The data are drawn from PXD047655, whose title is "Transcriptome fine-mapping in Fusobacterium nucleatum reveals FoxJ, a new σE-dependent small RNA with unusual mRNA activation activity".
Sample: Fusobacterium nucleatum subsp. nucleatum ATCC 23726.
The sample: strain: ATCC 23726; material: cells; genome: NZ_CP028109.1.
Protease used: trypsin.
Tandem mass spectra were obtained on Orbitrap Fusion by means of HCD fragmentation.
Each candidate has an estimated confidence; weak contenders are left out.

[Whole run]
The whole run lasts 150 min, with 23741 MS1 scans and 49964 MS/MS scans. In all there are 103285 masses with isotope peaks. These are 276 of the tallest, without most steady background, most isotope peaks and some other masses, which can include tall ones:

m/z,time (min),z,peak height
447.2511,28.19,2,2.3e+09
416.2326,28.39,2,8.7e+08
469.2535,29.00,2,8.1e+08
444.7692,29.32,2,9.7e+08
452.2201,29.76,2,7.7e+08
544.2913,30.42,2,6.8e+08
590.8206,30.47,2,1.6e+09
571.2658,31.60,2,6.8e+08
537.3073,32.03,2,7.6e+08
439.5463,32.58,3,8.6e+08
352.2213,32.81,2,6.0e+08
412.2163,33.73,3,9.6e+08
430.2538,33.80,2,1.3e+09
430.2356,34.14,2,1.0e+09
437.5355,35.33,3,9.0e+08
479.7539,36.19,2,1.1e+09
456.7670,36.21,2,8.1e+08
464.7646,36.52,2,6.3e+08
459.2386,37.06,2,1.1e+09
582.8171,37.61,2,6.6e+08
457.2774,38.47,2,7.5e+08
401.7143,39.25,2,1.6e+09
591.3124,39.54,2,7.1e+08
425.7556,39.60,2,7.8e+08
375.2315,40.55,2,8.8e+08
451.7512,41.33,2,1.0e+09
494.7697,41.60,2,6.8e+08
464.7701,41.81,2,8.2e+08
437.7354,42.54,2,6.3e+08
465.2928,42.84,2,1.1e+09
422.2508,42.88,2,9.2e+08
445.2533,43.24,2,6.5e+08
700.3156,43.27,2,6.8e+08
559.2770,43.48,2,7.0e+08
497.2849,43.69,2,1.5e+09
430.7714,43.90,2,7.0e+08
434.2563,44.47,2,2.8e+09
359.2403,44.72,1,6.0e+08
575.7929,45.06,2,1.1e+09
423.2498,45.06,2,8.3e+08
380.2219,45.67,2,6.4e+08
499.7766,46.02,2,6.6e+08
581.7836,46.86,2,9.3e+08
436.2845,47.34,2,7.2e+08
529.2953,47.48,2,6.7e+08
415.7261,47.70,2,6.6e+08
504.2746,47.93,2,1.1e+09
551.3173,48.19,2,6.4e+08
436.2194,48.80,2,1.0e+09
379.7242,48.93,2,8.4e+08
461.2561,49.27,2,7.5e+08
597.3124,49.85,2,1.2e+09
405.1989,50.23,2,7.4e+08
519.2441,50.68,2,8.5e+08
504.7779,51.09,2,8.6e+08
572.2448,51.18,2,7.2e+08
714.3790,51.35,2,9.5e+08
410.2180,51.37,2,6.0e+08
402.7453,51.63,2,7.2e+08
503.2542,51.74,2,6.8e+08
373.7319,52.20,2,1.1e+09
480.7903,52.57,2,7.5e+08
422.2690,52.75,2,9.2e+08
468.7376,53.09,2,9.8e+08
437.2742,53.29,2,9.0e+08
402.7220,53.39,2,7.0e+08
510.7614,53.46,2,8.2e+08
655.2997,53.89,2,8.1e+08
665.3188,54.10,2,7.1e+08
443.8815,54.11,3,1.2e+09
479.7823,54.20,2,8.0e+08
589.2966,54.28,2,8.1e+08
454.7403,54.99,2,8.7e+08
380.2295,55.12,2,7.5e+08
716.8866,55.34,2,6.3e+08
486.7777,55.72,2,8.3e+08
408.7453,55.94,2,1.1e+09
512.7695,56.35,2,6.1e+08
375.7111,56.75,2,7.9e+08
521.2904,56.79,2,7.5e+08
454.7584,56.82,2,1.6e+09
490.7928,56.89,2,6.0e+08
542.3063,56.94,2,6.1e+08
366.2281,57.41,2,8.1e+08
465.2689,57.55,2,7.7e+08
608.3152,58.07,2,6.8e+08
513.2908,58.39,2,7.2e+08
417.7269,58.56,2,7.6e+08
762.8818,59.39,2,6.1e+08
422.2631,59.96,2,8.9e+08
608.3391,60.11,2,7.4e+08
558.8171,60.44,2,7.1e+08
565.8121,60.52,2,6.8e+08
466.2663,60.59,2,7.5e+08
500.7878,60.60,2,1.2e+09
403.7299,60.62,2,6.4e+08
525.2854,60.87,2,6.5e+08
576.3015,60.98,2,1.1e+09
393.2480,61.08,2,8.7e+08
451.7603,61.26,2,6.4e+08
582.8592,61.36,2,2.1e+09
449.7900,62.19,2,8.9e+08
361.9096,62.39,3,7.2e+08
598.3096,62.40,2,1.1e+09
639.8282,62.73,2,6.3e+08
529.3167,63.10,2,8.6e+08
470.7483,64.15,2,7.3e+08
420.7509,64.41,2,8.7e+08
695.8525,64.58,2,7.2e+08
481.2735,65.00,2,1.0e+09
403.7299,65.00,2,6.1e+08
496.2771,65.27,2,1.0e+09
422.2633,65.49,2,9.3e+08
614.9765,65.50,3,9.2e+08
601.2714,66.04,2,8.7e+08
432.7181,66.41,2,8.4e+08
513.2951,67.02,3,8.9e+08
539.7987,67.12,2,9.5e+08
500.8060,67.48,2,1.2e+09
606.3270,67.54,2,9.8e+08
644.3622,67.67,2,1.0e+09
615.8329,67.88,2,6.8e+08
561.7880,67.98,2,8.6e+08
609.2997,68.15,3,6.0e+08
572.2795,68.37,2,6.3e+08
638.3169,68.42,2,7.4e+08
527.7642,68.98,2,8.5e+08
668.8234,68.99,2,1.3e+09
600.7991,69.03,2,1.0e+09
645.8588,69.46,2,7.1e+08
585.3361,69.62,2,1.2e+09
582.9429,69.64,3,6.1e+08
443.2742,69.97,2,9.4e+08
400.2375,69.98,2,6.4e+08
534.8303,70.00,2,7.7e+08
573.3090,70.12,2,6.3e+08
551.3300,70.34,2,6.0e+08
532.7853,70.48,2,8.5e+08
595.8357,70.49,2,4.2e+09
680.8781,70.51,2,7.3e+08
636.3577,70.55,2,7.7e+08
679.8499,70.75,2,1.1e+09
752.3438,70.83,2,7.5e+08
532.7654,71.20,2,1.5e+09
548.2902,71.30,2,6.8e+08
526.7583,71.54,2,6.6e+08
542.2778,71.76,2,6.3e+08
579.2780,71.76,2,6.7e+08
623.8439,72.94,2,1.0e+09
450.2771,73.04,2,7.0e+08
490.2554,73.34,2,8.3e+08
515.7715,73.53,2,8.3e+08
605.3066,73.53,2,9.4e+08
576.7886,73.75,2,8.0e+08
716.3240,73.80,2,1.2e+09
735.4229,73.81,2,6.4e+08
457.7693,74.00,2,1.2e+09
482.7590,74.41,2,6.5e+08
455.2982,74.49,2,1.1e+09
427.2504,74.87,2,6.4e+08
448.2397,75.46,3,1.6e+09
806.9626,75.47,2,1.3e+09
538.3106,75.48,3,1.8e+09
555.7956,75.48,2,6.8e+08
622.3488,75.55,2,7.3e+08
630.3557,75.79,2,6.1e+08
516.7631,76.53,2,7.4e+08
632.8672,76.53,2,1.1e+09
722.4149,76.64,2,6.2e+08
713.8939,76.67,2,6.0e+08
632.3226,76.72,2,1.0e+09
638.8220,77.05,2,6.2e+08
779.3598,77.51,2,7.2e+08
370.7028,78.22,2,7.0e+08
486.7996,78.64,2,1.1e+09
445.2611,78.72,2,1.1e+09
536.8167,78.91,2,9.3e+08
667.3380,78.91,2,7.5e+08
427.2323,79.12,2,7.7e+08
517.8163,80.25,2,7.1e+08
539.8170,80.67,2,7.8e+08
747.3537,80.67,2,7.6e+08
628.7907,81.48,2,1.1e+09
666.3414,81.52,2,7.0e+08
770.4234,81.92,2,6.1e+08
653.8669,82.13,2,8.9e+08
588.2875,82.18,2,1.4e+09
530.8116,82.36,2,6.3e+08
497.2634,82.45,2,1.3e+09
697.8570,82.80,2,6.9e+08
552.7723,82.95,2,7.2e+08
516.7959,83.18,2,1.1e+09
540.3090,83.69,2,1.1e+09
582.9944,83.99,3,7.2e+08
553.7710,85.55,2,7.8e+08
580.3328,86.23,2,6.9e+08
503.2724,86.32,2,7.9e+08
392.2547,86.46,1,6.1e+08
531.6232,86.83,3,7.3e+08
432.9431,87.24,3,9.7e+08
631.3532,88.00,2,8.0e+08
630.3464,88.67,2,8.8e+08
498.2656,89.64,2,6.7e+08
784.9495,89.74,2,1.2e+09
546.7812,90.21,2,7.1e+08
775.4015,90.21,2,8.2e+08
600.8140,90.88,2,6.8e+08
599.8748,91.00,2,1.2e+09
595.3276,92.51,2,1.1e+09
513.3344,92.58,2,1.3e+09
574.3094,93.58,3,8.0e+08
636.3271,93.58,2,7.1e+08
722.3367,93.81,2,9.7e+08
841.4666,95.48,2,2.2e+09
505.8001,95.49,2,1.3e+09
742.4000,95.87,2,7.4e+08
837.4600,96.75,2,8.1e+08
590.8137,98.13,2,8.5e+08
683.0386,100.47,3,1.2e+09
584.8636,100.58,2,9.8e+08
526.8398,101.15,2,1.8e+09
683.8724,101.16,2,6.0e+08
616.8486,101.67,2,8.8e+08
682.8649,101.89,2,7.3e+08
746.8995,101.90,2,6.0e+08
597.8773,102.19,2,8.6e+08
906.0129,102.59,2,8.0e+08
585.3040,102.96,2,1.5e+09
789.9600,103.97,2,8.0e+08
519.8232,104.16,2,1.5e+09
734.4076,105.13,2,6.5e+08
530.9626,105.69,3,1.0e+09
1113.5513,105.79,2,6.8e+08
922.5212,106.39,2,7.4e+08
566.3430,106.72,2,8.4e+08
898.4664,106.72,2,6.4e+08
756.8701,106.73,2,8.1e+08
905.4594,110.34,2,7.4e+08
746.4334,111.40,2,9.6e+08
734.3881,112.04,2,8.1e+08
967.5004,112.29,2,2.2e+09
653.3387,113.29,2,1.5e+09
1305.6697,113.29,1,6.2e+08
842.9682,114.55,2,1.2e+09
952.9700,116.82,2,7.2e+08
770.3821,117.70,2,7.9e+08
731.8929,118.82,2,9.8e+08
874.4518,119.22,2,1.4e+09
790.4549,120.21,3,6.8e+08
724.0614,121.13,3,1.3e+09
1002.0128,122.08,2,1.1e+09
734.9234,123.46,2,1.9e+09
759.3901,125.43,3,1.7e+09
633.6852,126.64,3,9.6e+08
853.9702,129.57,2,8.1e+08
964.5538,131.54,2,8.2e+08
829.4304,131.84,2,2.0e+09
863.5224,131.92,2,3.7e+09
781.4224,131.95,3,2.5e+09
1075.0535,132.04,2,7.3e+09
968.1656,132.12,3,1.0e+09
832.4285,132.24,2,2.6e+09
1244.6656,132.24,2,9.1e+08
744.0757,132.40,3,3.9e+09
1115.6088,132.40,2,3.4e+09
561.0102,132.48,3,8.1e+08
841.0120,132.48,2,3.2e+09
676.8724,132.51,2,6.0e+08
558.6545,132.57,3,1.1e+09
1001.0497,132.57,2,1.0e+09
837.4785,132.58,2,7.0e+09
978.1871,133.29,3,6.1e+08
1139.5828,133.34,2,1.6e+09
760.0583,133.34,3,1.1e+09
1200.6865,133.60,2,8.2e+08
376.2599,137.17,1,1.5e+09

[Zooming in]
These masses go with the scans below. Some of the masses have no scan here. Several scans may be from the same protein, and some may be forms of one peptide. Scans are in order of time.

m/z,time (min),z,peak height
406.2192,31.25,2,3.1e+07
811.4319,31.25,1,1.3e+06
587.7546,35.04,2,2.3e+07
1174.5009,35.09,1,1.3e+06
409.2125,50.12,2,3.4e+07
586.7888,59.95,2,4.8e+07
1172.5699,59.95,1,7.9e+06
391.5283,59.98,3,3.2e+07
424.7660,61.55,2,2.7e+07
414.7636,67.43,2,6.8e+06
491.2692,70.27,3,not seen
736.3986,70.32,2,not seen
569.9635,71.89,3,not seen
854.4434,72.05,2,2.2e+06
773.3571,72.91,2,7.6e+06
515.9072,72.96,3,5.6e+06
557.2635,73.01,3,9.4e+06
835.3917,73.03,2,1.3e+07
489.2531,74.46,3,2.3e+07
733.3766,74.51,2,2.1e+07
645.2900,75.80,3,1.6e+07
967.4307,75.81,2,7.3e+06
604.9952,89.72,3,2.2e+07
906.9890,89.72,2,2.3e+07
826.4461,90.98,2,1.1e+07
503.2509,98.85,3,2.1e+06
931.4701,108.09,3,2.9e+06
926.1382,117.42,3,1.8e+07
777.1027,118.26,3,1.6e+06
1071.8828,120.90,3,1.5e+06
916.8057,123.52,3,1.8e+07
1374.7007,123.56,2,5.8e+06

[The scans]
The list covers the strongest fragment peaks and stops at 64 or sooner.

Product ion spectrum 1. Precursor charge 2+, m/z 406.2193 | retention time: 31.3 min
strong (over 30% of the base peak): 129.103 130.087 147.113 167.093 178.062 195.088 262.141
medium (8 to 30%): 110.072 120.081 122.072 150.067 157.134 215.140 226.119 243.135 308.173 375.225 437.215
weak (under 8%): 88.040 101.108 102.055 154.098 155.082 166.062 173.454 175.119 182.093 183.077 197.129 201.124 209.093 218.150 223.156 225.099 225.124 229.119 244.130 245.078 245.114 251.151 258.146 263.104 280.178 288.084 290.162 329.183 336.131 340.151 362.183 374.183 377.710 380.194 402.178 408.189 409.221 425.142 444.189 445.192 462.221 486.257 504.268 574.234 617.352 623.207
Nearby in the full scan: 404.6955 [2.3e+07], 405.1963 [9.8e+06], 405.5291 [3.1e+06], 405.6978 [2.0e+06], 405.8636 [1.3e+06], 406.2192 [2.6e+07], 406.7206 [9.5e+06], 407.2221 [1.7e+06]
Best candidate: GHIEIDK
P(correct): 99%
Next best: none close
Ions assigned: y1 at 147.113 | y2 at 262.141 | y3 at 375.225 | y4 at 504.268 | y5 at 617.352 | y6(2+) at 377.710 | b2 at 195.088 | b3 at 308.173 | b4 at 437.215 | y1-18 at 129.103 | y1-17 at 130.087 | y2-18 at 244.130 | y2-17 at 245.114 | y4-18 at 486.257 | b3-18 at 290.162 | a2 at 167.093 | a3 at 280.178 | a4 at 409.221 | int. ID-28 at 201.124 | int. IE-28 at 215.140 | int. HI-28 at 223.156 | int. IE-18 at 225.124 | int. ID at 229.119 | int. IE at 243.135 | int. HI at 251.151 | int. HIE-18 at 362.183 | int. HIE at 380.194 | Imm-D at 88.040 | Imm-K at 101.108 | Imm-E at 102.055 | Imm-H at 110.072

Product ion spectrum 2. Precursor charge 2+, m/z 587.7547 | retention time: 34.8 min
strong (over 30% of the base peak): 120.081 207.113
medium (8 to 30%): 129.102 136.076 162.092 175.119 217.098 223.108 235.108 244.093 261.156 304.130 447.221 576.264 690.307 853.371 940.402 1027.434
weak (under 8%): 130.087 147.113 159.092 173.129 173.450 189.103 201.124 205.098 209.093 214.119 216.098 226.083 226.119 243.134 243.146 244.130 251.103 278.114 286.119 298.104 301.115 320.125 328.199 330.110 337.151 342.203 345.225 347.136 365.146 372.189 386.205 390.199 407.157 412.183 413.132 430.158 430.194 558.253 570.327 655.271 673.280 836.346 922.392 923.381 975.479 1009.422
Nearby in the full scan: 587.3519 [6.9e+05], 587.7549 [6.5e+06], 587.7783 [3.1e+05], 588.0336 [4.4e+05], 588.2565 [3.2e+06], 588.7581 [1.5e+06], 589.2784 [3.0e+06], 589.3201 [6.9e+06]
Best candidate: FSSYNEGENK
P(correct): 99%
Next best: none close
Ions assigned: y1 at 147.113 | y2 at 261.156 | y3 at 390.199 | y4 at 447.221 | y5 at 576.264 | y6 at 690.307 | y7 at 853.371 | y8 at 940.402 | y9 at 1027.434 | b2 at 235.108 | y1-18 at 129.102 | y1-17 at 130.087 | y2-18 at 243.146 | y2-17 at 244.130 | y3-18 at 372.189 | y4-17 at 430.194 | y5-18 at 558.253 | y6-17 at 673.280 | y7-17 at 836.346 | y8-18 at 922.392 | y8-17 at 923.381 | y9-18 at 1009.422 | b2-18 at 217.098 | b3-18 at 304.130 | a2 at 207.113 | int. NE-28 at 216.098 | int. SY-28 at 223.108 | int. NE-18 at 226.083 | int. NE at 244.093 | int. SY at 251.103 | int. YN at 278.114 | int. NEG at 301.115 | int. SYN-18 at 347.136 | int. SYN at 365.146 | int. YNE at 407.157 | int. NEGE at 430.158 | Imm-F at 120.081 | Imm-Y at 136.076

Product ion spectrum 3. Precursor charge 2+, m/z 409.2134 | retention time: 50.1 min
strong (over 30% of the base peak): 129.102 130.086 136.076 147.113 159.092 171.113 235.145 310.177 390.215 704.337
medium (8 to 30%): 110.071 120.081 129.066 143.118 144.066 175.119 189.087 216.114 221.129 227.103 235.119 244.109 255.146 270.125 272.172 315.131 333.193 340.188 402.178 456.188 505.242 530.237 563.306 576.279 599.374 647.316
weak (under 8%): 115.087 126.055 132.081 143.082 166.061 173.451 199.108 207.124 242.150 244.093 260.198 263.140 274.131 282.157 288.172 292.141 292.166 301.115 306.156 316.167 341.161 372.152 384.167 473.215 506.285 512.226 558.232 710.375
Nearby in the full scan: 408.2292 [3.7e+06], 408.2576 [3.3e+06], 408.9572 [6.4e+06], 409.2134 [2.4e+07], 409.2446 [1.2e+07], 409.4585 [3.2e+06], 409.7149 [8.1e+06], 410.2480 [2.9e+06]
Best candidate: LGAADGWK
P(correct): 99%
Next best: none close
Ions assigned: y1 at 147.113 | y2 at 333.193 | y3 at 390.215 | y4 at 505.242 | y5 at 576.279 | y6 at 647.316 | y7 at 704.337 | b2 at 171.113 | b3 at 242.150 | y1-18 at 129.102 | y1-17 at 130.086 | y2-17 at 316.167 | a2 at 143.118 | int. ADG at 244.093 | int. GAAD at 315.131 | Imm-W at 159.092
Likely also present: APHM[+15.9949]VGGGVTFGPHPR, charge 4, m/z 408.96; its peaks: y1 at 175.119 | y2 at 272.172 | b3 at 306.156 | y4 at 506.285 | y5 at 563.306 | y6 at 710.375

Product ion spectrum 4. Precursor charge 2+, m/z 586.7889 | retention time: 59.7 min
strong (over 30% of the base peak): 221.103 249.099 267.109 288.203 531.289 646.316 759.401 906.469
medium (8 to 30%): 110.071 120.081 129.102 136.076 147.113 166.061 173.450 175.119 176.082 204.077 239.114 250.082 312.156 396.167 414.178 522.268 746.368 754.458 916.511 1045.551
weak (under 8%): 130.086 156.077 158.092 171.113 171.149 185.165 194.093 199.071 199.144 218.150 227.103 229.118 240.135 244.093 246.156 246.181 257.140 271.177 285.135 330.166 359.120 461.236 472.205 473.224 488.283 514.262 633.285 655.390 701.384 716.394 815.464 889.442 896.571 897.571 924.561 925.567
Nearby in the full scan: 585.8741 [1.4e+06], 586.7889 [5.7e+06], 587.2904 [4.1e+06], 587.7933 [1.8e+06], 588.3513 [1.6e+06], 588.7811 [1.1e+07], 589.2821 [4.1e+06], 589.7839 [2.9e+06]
Best candidate: EHFLDNELR
P(correct): 99%
Next best: none close
Ions assigned: y1 at 175.119 | y2 at 288.203 | y4 at 531.289 | y5 at 646.316 | y6 at 759.401 | y7 at 906.469 | y8(2+) at 522.268 | b2 at 267.109 | b3 at 414.178 | y1-17 at 158.092 | y2-17 at 271.177 | y4-17 at 514.262 | y4-18(2+) at 257.140 | y7-17 at 889.442 | b2-18 at 249.099 | b3-18 at 396.167 | a2 at 239.114 | int. LD at 229.118 | int. NE at 244.093 | int. HF at 285.135 | int. DNE at 359.120 | int. LDNE at 472.205 | Imm-H at 110.071 | Imm-F at 120.081

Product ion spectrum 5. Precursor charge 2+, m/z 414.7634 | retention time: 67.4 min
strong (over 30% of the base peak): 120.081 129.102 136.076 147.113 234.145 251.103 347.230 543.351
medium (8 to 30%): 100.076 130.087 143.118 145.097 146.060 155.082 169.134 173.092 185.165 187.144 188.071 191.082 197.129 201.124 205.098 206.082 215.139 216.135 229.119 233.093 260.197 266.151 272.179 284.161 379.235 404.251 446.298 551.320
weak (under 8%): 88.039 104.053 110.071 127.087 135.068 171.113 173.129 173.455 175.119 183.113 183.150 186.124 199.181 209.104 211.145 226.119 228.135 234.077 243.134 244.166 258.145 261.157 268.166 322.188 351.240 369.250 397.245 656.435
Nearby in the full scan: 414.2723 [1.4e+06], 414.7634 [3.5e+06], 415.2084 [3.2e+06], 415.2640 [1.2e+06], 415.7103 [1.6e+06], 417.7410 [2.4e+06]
Best candidate: VLEIINK
P(correct): 55%
Next best: none close
Ions assigned: y1 at 147.113 | y2 at 261.157 | y4(2+) at 244.166 | y1-18 at 129.102 | y1-17 at 130.087 | a2 at 185.165

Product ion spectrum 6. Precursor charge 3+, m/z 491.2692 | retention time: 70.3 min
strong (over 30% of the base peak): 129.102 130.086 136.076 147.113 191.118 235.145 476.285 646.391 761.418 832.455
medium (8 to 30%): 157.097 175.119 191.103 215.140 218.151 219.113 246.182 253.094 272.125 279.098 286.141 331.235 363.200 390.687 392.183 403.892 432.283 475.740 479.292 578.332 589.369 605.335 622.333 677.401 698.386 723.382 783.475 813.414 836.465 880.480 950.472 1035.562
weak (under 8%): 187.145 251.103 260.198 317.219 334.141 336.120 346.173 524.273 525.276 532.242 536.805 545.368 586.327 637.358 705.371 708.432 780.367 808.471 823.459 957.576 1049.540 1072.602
Best candidate: YVHDLREELGIK
P(correct): 99%
Next best: none close
Ions assigned: y1 at 147.113 | y2 at 260.198 | y3 at 317.219 | y8 at 957.576 | y8(2+) at 479.292 | y9 at 1072.602 | y9(2+) at 536.805 | y10(2+) at 605.335 | y10(3+) at 403.892 | y1-18 at 129.102 | y1-17 at 130.086 | a2 at 235.145 | Imm-Y at 136.076
Likely also present: FADGILSTR, charge 2, m/z 490.26; its peaks: y1 at 175.119 | b2 at 219.113 | b3 at 334.141 | y3 at 363.200 | y4 at 476.285 | y5 at 589.369 | y6 at 646.391 | y7 at 761.418 | y8 at 832.455

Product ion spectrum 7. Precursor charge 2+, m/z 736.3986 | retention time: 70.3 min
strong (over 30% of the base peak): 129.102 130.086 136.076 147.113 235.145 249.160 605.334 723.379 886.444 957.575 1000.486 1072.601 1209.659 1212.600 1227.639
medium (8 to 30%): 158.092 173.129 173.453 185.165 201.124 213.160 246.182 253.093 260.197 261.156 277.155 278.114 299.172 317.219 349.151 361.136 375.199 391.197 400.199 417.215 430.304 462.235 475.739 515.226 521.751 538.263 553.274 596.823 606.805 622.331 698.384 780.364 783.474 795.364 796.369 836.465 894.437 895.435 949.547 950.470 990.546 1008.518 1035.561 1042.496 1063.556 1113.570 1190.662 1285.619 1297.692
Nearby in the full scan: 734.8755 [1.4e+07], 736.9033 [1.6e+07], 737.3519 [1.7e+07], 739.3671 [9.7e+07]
Same neutral mass as scan 6, at another charge and at about the same time. Shared peaks include that scan's y1, y2, y3, y8, y9 and y10(2+).
Best candidate: YVHDLREELGIK
P(correct): 99%
Next best: none close
Ions assigned: y1 at 147.113 | y2 at 260.197 | y3 at 317.219 | y4 at 430.304 | y8 at 957.575 | y9 at 1072.601 | y10 at 1209.659 | y10(2+) at 605.334 | b3 at 400.199 | b4 at 515.226 | b8 at 1042.496 | b8(2+) at 521.751 | b10 at 1212.600 | b10(2+) at 606.805 | y1-18 at 129.102 | y1-17 at 130.086 | y10-17(2+) at 596.823 | b7-18 at 895.435 | a2 at 235.145 | int. HD at 253.093 | Imm-Y at 136.076

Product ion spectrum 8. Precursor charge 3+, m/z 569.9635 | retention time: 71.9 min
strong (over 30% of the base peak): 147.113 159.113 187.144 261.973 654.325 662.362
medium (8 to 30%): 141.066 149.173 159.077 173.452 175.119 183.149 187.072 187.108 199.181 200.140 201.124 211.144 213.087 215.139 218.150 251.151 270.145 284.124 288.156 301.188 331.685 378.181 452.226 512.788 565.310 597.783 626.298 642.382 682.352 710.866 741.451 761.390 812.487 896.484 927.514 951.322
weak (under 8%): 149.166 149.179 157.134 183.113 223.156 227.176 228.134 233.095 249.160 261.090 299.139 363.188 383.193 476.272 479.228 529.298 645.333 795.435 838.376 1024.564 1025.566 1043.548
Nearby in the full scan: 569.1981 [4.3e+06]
Best candidate: SVTIIAREPDFTC[+57.0215]AK
P(correct): 99%
Next best: none close
Ions assigned: y1 at 147.113 | y2 at 218.150 | y3 at 378.181 | y4 at 479.228 | y5 at 626.298 | y7 at 838.376 | y10(2+) at 597.783 | y11(2+) at 654.325 | y12(2+) at 710.866 | y13(2+) at 761.390 | b2 at 187.108 | b3 at 288.156 | y2-18 at 200.140 | y2-17 at 201.124 | b3-18 at 270.145 | a2 at 159.113

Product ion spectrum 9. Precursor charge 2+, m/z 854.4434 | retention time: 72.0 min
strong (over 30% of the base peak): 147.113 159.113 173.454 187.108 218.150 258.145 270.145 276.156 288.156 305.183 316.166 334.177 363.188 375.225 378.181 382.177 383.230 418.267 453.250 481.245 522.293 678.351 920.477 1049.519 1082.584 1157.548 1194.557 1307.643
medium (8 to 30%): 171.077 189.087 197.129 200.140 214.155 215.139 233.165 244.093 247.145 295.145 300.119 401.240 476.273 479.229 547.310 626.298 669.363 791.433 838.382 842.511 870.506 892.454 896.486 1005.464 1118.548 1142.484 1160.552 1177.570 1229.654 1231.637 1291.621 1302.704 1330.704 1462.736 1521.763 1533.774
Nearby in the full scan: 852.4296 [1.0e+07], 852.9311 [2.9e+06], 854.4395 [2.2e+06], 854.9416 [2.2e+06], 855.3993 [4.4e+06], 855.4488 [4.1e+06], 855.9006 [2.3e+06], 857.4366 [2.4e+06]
Same neutral mass as scan 8, in a different charge state and at about the same time. Recurring here: scan 8's b2, b3, y1, y2, y3, y4, y5 and y7.
Best candidate: SVTIIAREPDFTC[+57.0215]AK
P(correct): 99%
Next best: none close
Ions assigned: y1 at 147.113 | y2 at 218.150 | y3 at 378.181 | y4 at 479.229 | y5 at 626.298 | y7 at 838.382 | y10 at 1194.557 | y11 at 1307.643 | y13 at 1521.763 | b2 at 187.108 | b3 at 288.156 | b4 at 401.240 | b8 at 870.506 | b10 at 1082.584 | b11 at 1229.654 | b12 at 1330.704 | y2-18 at 200.140 | b3-18 at 270.145 | b4-18 at 383.230 | a2 at 159.113 | a8 at 842.511 | a12 at 1302.704
Likely also present: TSETNQEEIMELSAK, charge 2, m/z 855.40; its peaks: b2 at 189.087 | y3 at 305.183 | y4 at 418.267 | y5 at 547.310 | y6 at 678.351 | y7 at 791.433 | y8 at 920.477 | y9 at 1049.519 | y11 at 1291.621

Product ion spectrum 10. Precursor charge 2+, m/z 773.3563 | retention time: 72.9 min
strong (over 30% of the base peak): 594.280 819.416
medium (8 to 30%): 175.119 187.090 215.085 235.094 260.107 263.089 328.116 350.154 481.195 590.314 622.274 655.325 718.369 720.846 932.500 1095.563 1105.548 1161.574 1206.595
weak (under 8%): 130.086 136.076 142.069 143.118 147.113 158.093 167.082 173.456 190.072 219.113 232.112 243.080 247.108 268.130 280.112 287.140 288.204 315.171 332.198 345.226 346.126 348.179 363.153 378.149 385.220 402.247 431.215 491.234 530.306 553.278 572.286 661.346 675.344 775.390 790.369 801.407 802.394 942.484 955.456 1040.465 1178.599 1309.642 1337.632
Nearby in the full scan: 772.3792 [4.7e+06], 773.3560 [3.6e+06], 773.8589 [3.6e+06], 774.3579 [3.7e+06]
Best candidate: VC[+57.0215]FVSYN[+0.9840]SNEGIR
P(correct): 85%
Next best: none close
Ions assigned: y1 at 175.119 | y2 at 288.204 | y3 at 345.226 | y6 at 675.344 | y7 at 790.369 | y9 at 1040.465 | b2 at 260.107 | y1-17 at 158.093 | a2 at 232.112 | Imm-Y at 136.076

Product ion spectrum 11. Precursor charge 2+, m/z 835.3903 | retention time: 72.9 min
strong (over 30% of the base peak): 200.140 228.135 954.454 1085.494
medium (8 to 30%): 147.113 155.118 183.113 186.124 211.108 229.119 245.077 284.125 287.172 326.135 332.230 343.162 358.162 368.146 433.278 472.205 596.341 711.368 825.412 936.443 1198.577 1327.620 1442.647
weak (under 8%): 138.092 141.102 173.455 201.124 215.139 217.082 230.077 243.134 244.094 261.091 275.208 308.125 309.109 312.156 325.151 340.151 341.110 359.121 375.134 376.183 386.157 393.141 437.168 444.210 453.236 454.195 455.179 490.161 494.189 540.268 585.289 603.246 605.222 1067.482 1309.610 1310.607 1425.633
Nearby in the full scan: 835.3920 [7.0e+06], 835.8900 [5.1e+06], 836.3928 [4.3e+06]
Best candidate: NLDELMENDYTGKK
P(correct): 99%
Next best: none close
Ions assigned: y1 at 147.113 | y2 at 275.208 | y3 at 332.230 | y4 at 433.278 | y5 at 596.341 | y6 at 711.368 | y7 at 825.412 | y8 at 954.454 | y9 at 1085.494 | y10 at 1198.577 | y11 at 1327.620 | y12 at 1442.647 | b2 at 228.135 | b3 at 343.162 | b4 at 472.205 | b5 at 585.289 | y8-18 at 936.443 | y9-18 at 1067.482 | y11-18 at 1309.610 | y12-17 at 1425.633 | b2-17 at 211.108 | b3-18 at 325.151 | b3-17 at 326.135 | b4-18 at 454.195 | b4-17 at 455.179 | a2 at 200.140 | a4 at 444.210 | int. GK at 186.124 | int. LD-28 at 201.124 | int. EL-28 at 215.139 | int. DE-28 at 217.082 | int. LD at 229.119 | int. ND at 230.077 | int. EL at 243.134 | int. EN at 244.094 | int. DE at 245.077 | int. ME at 261.091 | int. TGK at 287.172 | int. LDE-18 at 340.151 | int. END-18 at 341.110 | int. LDE at 358.162 | int. END at 359.121 | int. MEN at 375.134 | int. NDY at 393.141 | int. DYTG at 437.168 | int. MEND at 490.161 | int. NDYT at 494.189 | y11-18 M+1 at 1310.607

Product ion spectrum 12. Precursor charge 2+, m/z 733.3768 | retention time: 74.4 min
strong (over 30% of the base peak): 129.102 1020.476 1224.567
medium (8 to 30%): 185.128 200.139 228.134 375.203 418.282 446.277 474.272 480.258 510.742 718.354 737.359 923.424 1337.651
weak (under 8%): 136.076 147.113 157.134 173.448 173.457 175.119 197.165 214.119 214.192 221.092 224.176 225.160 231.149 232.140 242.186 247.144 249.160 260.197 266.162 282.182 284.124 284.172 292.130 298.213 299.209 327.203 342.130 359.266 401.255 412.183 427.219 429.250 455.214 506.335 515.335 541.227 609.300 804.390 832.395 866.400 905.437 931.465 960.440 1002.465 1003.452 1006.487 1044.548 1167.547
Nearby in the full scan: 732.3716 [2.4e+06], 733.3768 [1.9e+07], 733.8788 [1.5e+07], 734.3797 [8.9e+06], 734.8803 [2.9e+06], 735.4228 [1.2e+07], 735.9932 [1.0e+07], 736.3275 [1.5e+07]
Best candidate: KLGFPGEQEFTGR
P(correct): 99%
Next best: none close
Ions assigned: y1 at 175.119 | y2 at 232.140 | y4 at 480.258 | y5 at 609.300 | y6 at 737.359 | y7 at 866.400 | y8 at 923.424 | y9 at 1020.476 | y9(2+) at 510.742 | y10 at 1167.547 | y11 at 1224.567 | y12 at 1337.651 | b2 at 242.186 | b3 at 299.209 | b4 at 446.277 | y9-18 at 1002.465 | y9-17 at 1003.452 | b2-18 at 224.176 | b2-17 at 225.160 | b3-17 at 282.182 | b4-17 at 429.250 | a2 at 214.192 | a4 at 418.282 | int. PGE at 284.124 | int. PGEQ at 412.183 | int. PGEQE at 541.227

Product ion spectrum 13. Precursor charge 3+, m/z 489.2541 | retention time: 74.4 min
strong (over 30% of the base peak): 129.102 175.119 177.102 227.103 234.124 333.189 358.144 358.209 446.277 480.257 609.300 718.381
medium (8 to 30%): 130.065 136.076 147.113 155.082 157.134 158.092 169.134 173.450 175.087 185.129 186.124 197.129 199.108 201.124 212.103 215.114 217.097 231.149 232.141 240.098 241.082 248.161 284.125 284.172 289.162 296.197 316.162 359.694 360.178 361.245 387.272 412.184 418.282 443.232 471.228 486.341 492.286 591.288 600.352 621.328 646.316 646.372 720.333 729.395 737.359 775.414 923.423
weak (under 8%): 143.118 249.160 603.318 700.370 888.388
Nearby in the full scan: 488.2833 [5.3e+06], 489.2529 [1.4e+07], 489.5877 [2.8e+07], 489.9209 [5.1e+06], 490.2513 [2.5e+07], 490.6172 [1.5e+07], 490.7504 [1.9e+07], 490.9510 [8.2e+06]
Same neutral mass as scan 12, at another charge and at about the same time. Recurring here: that scan's b4, y1, y2, y4, y5, y6 and y8.
Best candidate: KLGFPGEQEFTGR
P(correct): 99%
Next best: none close
Ions assigned: y1 at 175.119 | y2 at 232.141 | y3 at 333.189 | y4 at 480.257 | y5 at 609.300 | y6 at 737.359 | y8 at 923.423 | b4 at 446.277 | b6 at 600.352 | b7 at 729.395 | b12(2+) at 646.316 | y1-17 at 158.092 | y2-17 at 215.114 | y3-17 at 316.162 | y5-18 at 591.288 | y6-17 at 720.333 | y6-18(2+) at 360.178 | a4 at 418.282 | int. PGE at 284.125 | int. PGEQ at 412.184

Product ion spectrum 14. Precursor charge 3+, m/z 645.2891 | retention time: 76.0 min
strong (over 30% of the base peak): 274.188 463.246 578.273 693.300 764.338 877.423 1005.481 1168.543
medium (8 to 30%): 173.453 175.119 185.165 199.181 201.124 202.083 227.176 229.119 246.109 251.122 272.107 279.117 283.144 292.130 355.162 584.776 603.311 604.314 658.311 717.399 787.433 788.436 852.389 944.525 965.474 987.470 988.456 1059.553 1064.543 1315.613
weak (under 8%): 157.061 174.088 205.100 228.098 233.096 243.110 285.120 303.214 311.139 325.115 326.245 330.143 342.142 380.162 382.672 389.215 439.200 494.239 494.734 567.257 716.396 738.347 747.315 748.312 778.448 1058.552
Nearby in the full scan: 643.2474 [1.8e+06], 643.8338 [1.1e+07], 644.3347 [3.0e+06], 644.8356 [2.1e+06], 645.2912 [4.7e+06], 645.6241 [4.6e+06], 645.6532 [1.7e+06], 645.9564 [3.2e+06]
Best candidate: GANSGTMFYQIADDC[+57.0215]KR
P(correct): 99%
Next best: none close
Ions assigned: y1 at 175.119 | y2 at 303.214 | y3 at 463.246 | y4 at 578.273 | y5 at 693.300 | y6 at 764.338 | y6(2+) at 382.672 | y7 at 877.423 | y8 at 1005.481 | y9 at 1168.543 | y9(2+) at 584.776 | y10 at 1315.613 | y10(2+) at 658.311 | b3 at 243.110 | b4 at 330.143 | y6-17 at 747.315 | y8-18 at 987.470 | y8-17 at 988.456 | y8-18(2+) at 494.239 | y8-17(2+) at 494.734 | b8-18 at 748.312 | int. NS-28 at 174.088 | int. NS at 202.083 | int. TM-28 at 205.100 | int. SGT-18 at 228.098 | int. TM at 233.096 | int. SGT at 246.109 | int. MF-28 at 251.122 | int. MF at 279.117 | int. FY-28 at 283.144 | int. YQ at 292.130 | int. FY at 311.139 | int. TMF at 380.162 | int. FYQ at 439.200

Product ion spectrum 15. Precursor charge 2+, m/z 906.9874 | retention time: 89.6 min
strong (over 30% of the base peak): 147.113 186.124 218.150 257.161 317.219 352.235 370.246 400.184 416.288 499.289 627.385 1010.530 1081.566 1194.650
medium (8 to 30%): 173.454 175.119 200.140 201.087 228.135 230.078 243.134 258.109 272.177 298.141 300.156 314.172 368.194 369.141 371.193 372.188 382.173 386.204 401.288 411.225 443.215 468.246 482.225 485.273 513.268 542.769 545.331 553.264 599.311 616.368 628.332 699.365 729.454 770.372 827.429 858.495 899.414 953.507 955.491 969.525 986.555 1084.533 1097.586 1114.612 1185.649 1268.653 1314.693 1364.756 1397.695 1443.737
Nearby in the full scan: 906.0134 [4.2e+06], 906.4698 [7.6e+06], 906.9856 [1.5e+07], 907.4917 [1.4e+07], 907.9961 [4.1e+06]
Best candidate: AGKLEEAQQELAEVVAK
P(correct): 99%
Next best: none close
Ions assigned: y1 at 147.113 | y2 at 218.150 | y3 at 317.219 | y4 at 416.288 | y5 at 545.331 | y6 at 616.368 | y7 at 729.454 | y8 at 858.495 | y9 at 986.555 | y10 at 1114.612 | y11 at 1185.649 | y12 at 1314.693 | y13 at 1443.737 | b3 at 257.161 | b4 at 370.246 | b5 at 499.289 | b6 at 628.332 | b7 at 699.365 | b8 at 827.429 | b9 at 955.491 | b10 at 1084.533 | b10(2+) at 542.769 | b11(2+) at 599.311 | b12 at 1268.653 | b13 at 1397.695 | y2-18 at 200.140 | y9-17 at 969.525 | y10-17 at 1097.586 | b4-18 at 352.235 | int. GK at 186.124 | int. EA at 201.087 | int. LE at 243.134 | int. QE at 258.109 | int. AEV at 300.156 | int. ELA at 314.172 | int. QEL at 371.193 | int. LEEA at 443.215

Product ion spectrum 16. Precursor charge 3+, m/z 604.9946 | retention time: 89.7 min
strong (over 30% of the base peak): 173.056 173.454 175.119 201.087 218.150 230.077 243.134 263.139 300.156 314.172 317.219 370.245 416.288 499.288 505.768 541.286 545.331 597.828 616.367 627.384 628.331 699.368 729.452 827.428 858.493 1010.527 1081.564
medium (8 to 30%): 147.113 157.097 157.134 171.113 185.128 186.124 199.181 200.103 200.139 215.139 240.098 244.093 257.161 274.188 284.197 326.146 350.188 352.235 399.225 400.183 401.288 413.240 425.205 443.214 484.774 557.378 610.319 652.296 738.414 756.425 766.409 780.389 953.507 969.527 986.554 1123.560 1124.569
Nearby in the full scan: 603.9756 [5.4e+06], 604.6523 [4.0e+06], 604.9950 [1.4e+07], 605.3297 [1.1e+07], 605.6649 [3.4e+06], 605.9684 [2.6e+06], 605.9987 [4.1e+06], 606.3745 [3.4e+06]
Same neutral mass as scan 15, at another charge and at about the same time. The peaks in common include that scan's y2, y3, y4, y5, y6, y7, y8 and y9.
Best candidate: AGKLEEAQQELAEVVAK
P(correct): 99%
Next best: none close
Ions assigned: y1 at 147.113 | y2 at 218.150 | y3 at 317.219 | y4 at 416.288 | y5 at 545.331 | y6 at 616.367 | y7 at 729.452 | y8 at 858.493 | y9 at 986.554 | b3 at 257.161 | b4 at 370.245 | b5 at 499.288 | b6 at 628.331 | b7 at 699.368 | b7(2+) at 350.188 | b8 at 827.428 | y2-18 at 200.139 | y9-17 at 969.527 | y9-18(2+) at 484.774 | b4-18 at 352.235 | b6-18 at 610.319 | int. AEV at 300.156 | int. ELA at 314.172 | int. AEVV at 399.225 | int. LAEV at 413.240 | int. LEEA at 443.214

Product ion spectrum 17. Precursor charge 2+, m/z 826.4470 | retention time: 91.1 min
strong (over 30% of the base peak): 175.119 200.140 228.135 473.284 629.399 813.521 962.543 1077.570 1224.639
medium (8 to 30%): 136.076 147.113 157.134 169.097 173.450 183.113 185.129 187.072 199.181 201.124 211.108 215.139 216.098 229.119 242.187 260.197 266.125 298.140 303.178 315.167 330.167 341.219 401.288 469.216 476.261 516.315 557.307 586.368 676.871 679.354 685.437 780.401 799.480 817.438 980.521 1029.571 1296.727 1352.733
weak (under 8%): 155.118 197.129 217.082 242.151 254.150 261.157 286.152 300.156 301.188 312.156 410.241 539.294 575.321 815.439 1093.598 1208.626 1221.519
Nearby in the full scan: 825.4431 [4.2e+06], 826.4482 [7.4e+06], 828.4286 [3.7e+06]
Best candidate: EGIKFDYNVIGIQR
P(correct): 99%
Next best: none close
Ions assigned: y1 at 175.119 | y2 at 303.178 | y4 at 473.284 | y5 at 586.368 | y6 at 685.437 | y7 at 799.480 | y8 at 962.543 | y9 at 1077.570 | y9(2+) at 539.294 | y10 at 1224.639 | y11 at 1352.733 | y11(2+) at 676.871 | b2 at 187.072 | b3 at 300.156 | b5 at 575.321 | y2-17 at 286.152 | b4-18 at 410.241 | b5-18 at 557.307 | precursor-18(2+) at 817.438 | int. IQ at 242.151 | int. IK at 242.187 | Imm-Y at 136.076

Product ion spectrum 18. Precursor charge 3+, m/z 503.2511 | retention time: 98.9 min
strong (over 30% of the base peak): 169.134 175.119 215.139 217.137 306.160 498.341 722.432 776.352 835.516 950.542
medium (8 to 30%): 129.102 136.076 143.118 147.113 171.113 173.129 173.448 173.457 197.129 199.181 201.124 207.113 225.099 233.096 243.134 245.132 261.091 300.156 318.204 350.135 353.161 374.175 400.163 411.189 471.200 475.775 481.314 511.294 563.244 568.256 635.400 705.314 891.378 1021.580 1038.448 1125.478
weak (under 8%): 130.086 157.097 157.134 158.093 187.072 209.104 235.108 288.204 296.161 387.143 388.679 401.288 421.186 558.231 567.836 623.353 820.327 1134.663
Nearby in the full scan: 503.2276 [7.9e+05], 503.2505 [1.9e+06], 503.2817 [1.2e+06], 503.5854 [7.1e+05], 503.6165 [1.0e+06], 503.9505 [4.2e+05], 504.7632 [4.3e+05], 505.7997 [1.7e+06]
Best candidate: VGIISFDAHFDMR
P(correct): 99%
Next best: none close
Ions assigned: y1 at 175.119 | y2 at 306.160 | y3 at 421.186 | y4 at 568.256 | y5 at 705.314 | y5(2+) at 353.161 | y6 at 776.352 | y6(2+) at 388.679 | y7 at 891.378 | y8 at 1038.448 | y9 at 1125.478 | y9(2+) at 563.244 | b2 at 157.097 | y1-17 at 158.093 | a2 at 129.102 | int. SFD at 350.135 | int. HFD at 400.163 | int. FDAH at 471.200
Likely also present: LMELADLSHPLLR, charge 3, m/z 503.28; its peaks: b2 at 245.132 | y2 at 288.204 | b3 at 374.175 | y3 at 401.288 | y4 at 498.341 | y5 at 635.400 | y6 at 722.432 | y7 at 835.516 | y8 at 950.542 | y9 at 1021.580 | y10 at 1134.663

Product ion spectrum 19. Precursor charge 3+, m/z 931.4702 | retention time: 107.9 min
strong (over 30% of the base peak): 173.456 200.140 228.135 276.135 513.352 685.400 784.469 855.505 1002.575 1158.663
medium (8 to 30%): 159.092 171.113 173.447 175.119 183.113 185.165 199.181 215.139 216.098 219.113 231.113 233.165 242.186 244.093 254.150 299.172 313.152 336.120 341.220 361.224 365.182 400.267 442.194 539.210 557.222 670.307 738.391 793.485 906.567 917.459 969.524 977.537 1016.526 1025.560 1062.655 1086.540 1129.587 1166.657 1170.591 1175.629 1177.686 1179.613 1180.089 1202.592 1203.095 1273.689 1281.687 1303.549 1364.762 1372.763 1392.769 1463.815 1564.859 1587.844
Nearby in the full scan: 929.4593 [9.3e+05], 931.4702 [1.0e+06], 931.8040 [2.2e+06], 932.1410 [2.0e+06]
Best candidate: AGFIPTNEDLM[+15.9949]TNVDGVFAVGDIRPK
P(correct): 90%
Next best: none close
Ions assigned: y3 at 400.267 | y4 at 513.352 | y6 at 685.400 | y7 at 784.469 | y8 at 855.505 | y9 at 1002.575 | y11 at 1158.663 | y12 at 1273.689 | y13 at 1372.763 | y15 at 1587.844 | y22(2+) at 1202.592 | b3 at 276.135 | y22-64(2+) at 1170.591 | int. AV at 171.113 | int. TN at 216.098 | int. FA at 219.113 | int. AVG at 228.135 | int. NE at 244.093 | int. PTN at 313.152 | int. PTNE at 442.194 | int. PTNED at 557.222 | int. PTNEDL at 670.307 | y22(2+) M+1 at 1203.095

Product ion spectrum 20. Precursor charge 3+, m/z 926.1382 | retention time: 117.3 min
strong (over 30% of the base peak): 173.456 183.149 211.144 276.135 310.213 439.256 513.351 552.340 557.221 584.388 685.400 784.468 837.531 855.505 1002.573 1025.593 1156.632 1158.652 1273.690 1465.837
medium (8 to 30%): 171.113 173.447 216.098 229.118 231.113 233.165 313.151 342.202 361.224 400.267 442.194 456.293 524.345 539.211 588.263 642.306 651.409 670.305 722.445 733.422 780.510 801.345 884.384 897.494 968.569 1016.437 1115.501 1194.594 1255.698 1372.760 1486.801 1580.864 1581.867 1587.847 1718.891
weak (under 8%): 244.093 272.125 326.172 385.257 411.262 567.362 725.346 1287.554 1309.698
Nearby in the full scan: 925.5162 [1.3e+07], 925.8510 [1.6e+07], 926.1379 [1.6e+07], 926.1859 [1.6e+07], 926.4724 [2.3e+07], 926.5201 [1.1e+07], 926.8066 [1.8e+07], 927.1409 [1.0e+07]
Against scan 19, the neutral mass is about 16.00 Da lighter. Shared peaks include that scan's y4, y6, y7, y8, y9, y12, y13 and y15. Shifted by that mass, divided by the ion's charge: scan 19's y22(2+) to 1194.594.
Best candidate: AGFIPTNEDLMTNVDGVFAVGDIRPK
P(correct): 99%
Next best: none close
Ions assigned: y3 at 400.267 | y4 at 513.351 | y6 at 685.400 | y7 at 784.468 | y8 at 855.505 | y9 at 1002.573 | y12 at 1273.690 | y13 at 1372.760 | y14 at 1486.801 | y15 at 1587.847 | y16 at 1718.891 | y22(2+) at 1194.594 | b3 at 276.135 | int. VDG at 272.125 | int. PTN at 313.151 | int. PTNE at 442.194 | int. PTNED at 557.221 | int. PTNEDL at 670.305

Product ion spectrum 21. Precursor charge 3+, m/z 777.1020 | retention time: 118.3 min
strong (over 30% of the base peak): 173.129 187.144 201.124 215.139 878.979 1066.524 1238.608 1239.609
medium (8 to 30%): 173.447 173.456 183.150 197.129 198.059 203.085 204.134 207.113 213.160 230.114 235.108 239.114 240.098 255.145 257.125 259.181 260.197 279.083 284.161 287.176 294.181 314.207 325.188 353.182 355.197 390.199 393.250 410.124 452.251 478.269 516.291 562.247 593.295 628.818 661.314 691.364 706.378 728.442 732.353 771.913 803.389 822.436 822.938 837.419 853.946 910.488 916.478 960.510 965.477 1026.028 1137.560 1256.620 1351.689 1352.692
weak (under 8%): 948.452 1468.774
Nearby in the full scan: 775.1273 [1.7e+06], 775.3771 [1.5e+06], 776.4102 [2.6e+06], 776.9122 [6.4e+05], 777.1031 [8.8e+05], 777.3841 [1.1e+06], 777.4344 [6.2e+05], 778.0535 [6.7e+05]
Best candidate: QQLVAVVDRFENPVEIVVFK
P(correct): 60%
Next best: none close
Ions assigned: y2 at 294.181 | y3 at 393.250 | y3(2+) at 197.129 | b2 at 257.125 | b2-18 at 239.114 | b2-17 at 240.098 | b3-17 at 353.182 | b4-17 at 452.251 | b12-18(2+) at 691.364 | b15-18(2+) at 853.946 | b16-18(2+) at 910.488 | b17-17(2+) at 960.510

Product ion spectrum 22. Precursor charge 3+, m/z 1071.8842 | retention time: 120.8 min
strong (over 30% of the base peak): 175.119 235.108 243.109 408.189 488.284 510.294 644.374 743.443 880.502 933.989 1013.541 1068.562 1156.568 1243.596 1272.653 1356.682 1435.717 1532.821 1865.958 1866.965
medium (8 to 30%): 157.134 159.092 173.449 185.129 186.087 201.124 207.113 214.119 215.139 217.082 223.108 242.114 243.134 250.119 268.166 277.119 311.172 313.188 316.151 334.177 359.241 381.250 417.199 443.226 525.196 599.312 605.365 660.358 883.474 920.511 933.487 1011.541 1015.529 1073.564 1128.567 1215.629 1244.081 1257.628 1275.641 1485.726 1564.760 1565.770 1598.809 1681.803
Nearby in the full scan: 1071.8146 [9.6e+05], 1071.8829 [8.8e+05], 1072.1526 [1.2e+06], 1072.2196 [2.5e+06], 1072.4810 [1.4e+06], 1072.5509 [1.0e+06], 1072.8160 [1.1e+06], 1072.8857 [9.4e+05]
Best candidate: GGQISLTSEVVNYPGILEISGSEFMTQTKK
P(correct): 90%
Next best: none close
Ions assigned: y5 at 605.365 | y7 at 883.474 | y10 at 1156.568 | y11 at 1243.596 | y12 at 1356.682 | y13 at 1485.726 | y14 at 1598.809 | y17 at 1865.958 | y17(2+) at 933.487 | b3 at 243.109 | b5 at 443.226 | int. PGI at 268.166 | int. VVN at 313.188 | int. SEV at 316.151 | int. PGIL at 381.250 | int. TSEV at 417.199 | int. PGILE at 510.294 | y17(2+) M+1 at 933.989 | y17 M+1 at 1866.965

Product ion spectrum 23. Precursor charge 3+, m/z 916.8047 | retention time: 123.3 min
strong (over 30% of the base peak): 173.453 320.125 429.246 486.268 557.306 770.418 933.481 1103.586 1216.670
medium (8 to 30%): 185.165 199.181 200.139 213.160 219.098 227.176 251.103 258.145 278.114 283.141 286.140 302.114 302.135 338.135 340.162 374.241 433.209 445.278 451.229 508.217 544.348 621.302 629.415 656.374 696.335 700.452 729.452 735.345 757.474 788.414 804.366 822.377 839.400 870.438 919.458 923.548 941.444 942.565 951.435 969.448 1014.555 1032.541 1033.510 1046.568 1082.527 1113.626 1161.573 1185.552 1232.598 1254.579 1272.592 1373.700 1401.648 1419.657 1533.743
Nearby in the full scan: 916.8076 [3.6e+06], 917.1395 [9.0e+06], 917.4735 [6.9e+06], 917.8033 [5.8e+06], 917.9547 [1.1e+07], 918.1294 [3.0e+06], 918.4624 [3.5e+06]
Best candidate: YSSLPSGHELNSFILGLYNVAGPGQK
P(correct): 99%
Next best: none close
Ions assigned: y4 at 429.246 | y5 at 486.268 | y6 at 557.306 | y7 at 656.374 | y8 at 770.418 | y9 at 933.481 | y10 at 1046.568 | y11 at 1103.586 | y12 at 1216.670 | b2 at 251.103 | b3 at 338.135 | b11 at 1185.552 | b12 at 1272.592 | b13 at 1419.657 | y2-17 at 258.145 | b3-18 at 320.125 | b4-18 at 433.209 | b12-18 at 1254.579 | b13-18 at 1401.648 | int. IL-28 at 199.181 | int. IL at 227.176 | int. YN at 278.114 | int. PGQ at 283.141 | int. GPGQ at 340.162 | int. PSGHE at 508.217 | int. PSGHEL at 621.302
Likely also present: RFVLIAGPC[+57.0215]VMESQELMDEVAGGIK, charge 3, m/z 917.13; its peaks: y4 at 374.241 | y5 at 445.278 | y6 at 544.348 | b5 at 629.415 | b6 at 700.452 | b7 at 757.474 | y8 at 788.414 | y9 at 919.458 | b9 at 1014.555 | y10 at 1032.541 | b10 at 1113.626 | b12 at 1373.700

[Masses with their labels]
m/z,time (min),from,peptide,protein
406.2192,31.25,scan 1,GHIEIDK,trxB
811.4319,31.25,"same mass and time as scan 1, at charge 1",GHIEIDK,trxB
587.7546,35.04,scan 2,FSSYNEGENK,trxB
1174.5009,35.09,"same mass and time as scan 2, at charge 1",FSSYNEGENK,trxB
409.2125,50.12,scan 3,LGAADGWK,hutG
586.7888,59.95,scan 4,EHFLDNELR,trxB
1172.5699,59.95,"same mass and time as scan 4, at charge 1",EHFLDNELR,trxB
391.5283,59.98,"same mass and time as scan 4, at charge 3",EHFLDNELR,trxB
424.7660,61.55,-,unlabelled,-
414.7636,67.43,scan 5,VLEIINK (uncertain),"a variant or close relative of trxB, if the peptide is right"
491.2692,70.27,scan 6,YVHDLREELGIK,trxB
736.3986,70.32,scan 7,YVHDLREELGIK,trxB
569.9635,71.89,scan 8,SVTIIAREPDFTC[+57.0215]AK,trxB
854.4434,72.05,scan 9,SVTIIAREPDFTC[+57.0215]AK,trxB
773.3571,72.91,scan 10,VC[+57.0215]FVSYN[+0.9840]SNEGIR,hutG
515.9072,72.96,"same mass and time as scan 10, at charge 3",VC[+57.0215]FVSYN[+0.9840]SNEGIR,hutG
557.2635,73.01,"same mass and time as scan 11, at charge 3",NLDELMENDYTGKK,hutG
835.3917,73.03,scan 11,NLDELMENDYTGKK,hutG
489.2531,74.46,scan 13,KLGFPGEQEFTGR,trxB
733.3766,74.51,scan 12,KLGFPGEQEFTGR,trxB
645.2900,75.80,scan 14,GANSGTMFYQIADDC[+57.0215]KR,hutG
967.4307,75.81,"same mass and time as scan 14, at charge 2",GANSGTMFYQIADDC[+57.0215]KR,hutG
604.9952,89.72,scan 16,AGKLEEAQQELAEVVAK,hutG
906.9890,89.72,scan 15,AGKLEEAQQELAEVVAK,hutG
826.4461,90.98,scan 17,EGIKFDYNVIGIQR,hutG
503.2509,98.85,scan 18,VGIISFDAHFDMR,hutG
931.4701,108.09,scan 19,AGFIPTNEDLM[+15.9949]TNVDGVFAVGDIRPK,trxB
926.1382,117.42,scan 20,AGFIPTNEDLMTNVDGVFAVGDIRPK,trxB
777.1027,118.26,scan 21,QQLVAVVDRFENPVEIVVFK (uncertain),"trxB, if the peptide is right"
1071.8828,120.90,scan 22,GGQISLTSEVVNYPGILEISGSEFMTQTKK,trxB
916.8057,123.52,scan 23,YSSLPSGHELNSFILGLYNVAGPGQK,trxB
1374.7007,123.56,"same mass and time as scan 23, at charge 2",YSSLPSGHELNSFILGLYNVAGPGQK,trxB

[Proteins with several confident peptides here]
- Scans 1, 2, 4, 6, 7, 8, 9, 12, 13, 19, 20, 22 and 23: 9 peptides of Putative alkyl hydroperoxide reductase F subunit (trxB, D5RDF1). These scans cover residues 39-68, 116-128, 168-182, 252-284, 306-317, 334-342, 389-398 and 426-451 of its 545 residues. Scans 5 and 21 may belong here too.
- Scans 3, 10, 11, 14, 15, 16, 17 and 18: 7 peptides of Formimidoylglutamase (hutG, Q8RFN0). These scans cover residues 25-51, 57-64, 93-109, 147-159 and 164-194 of its 318 residues.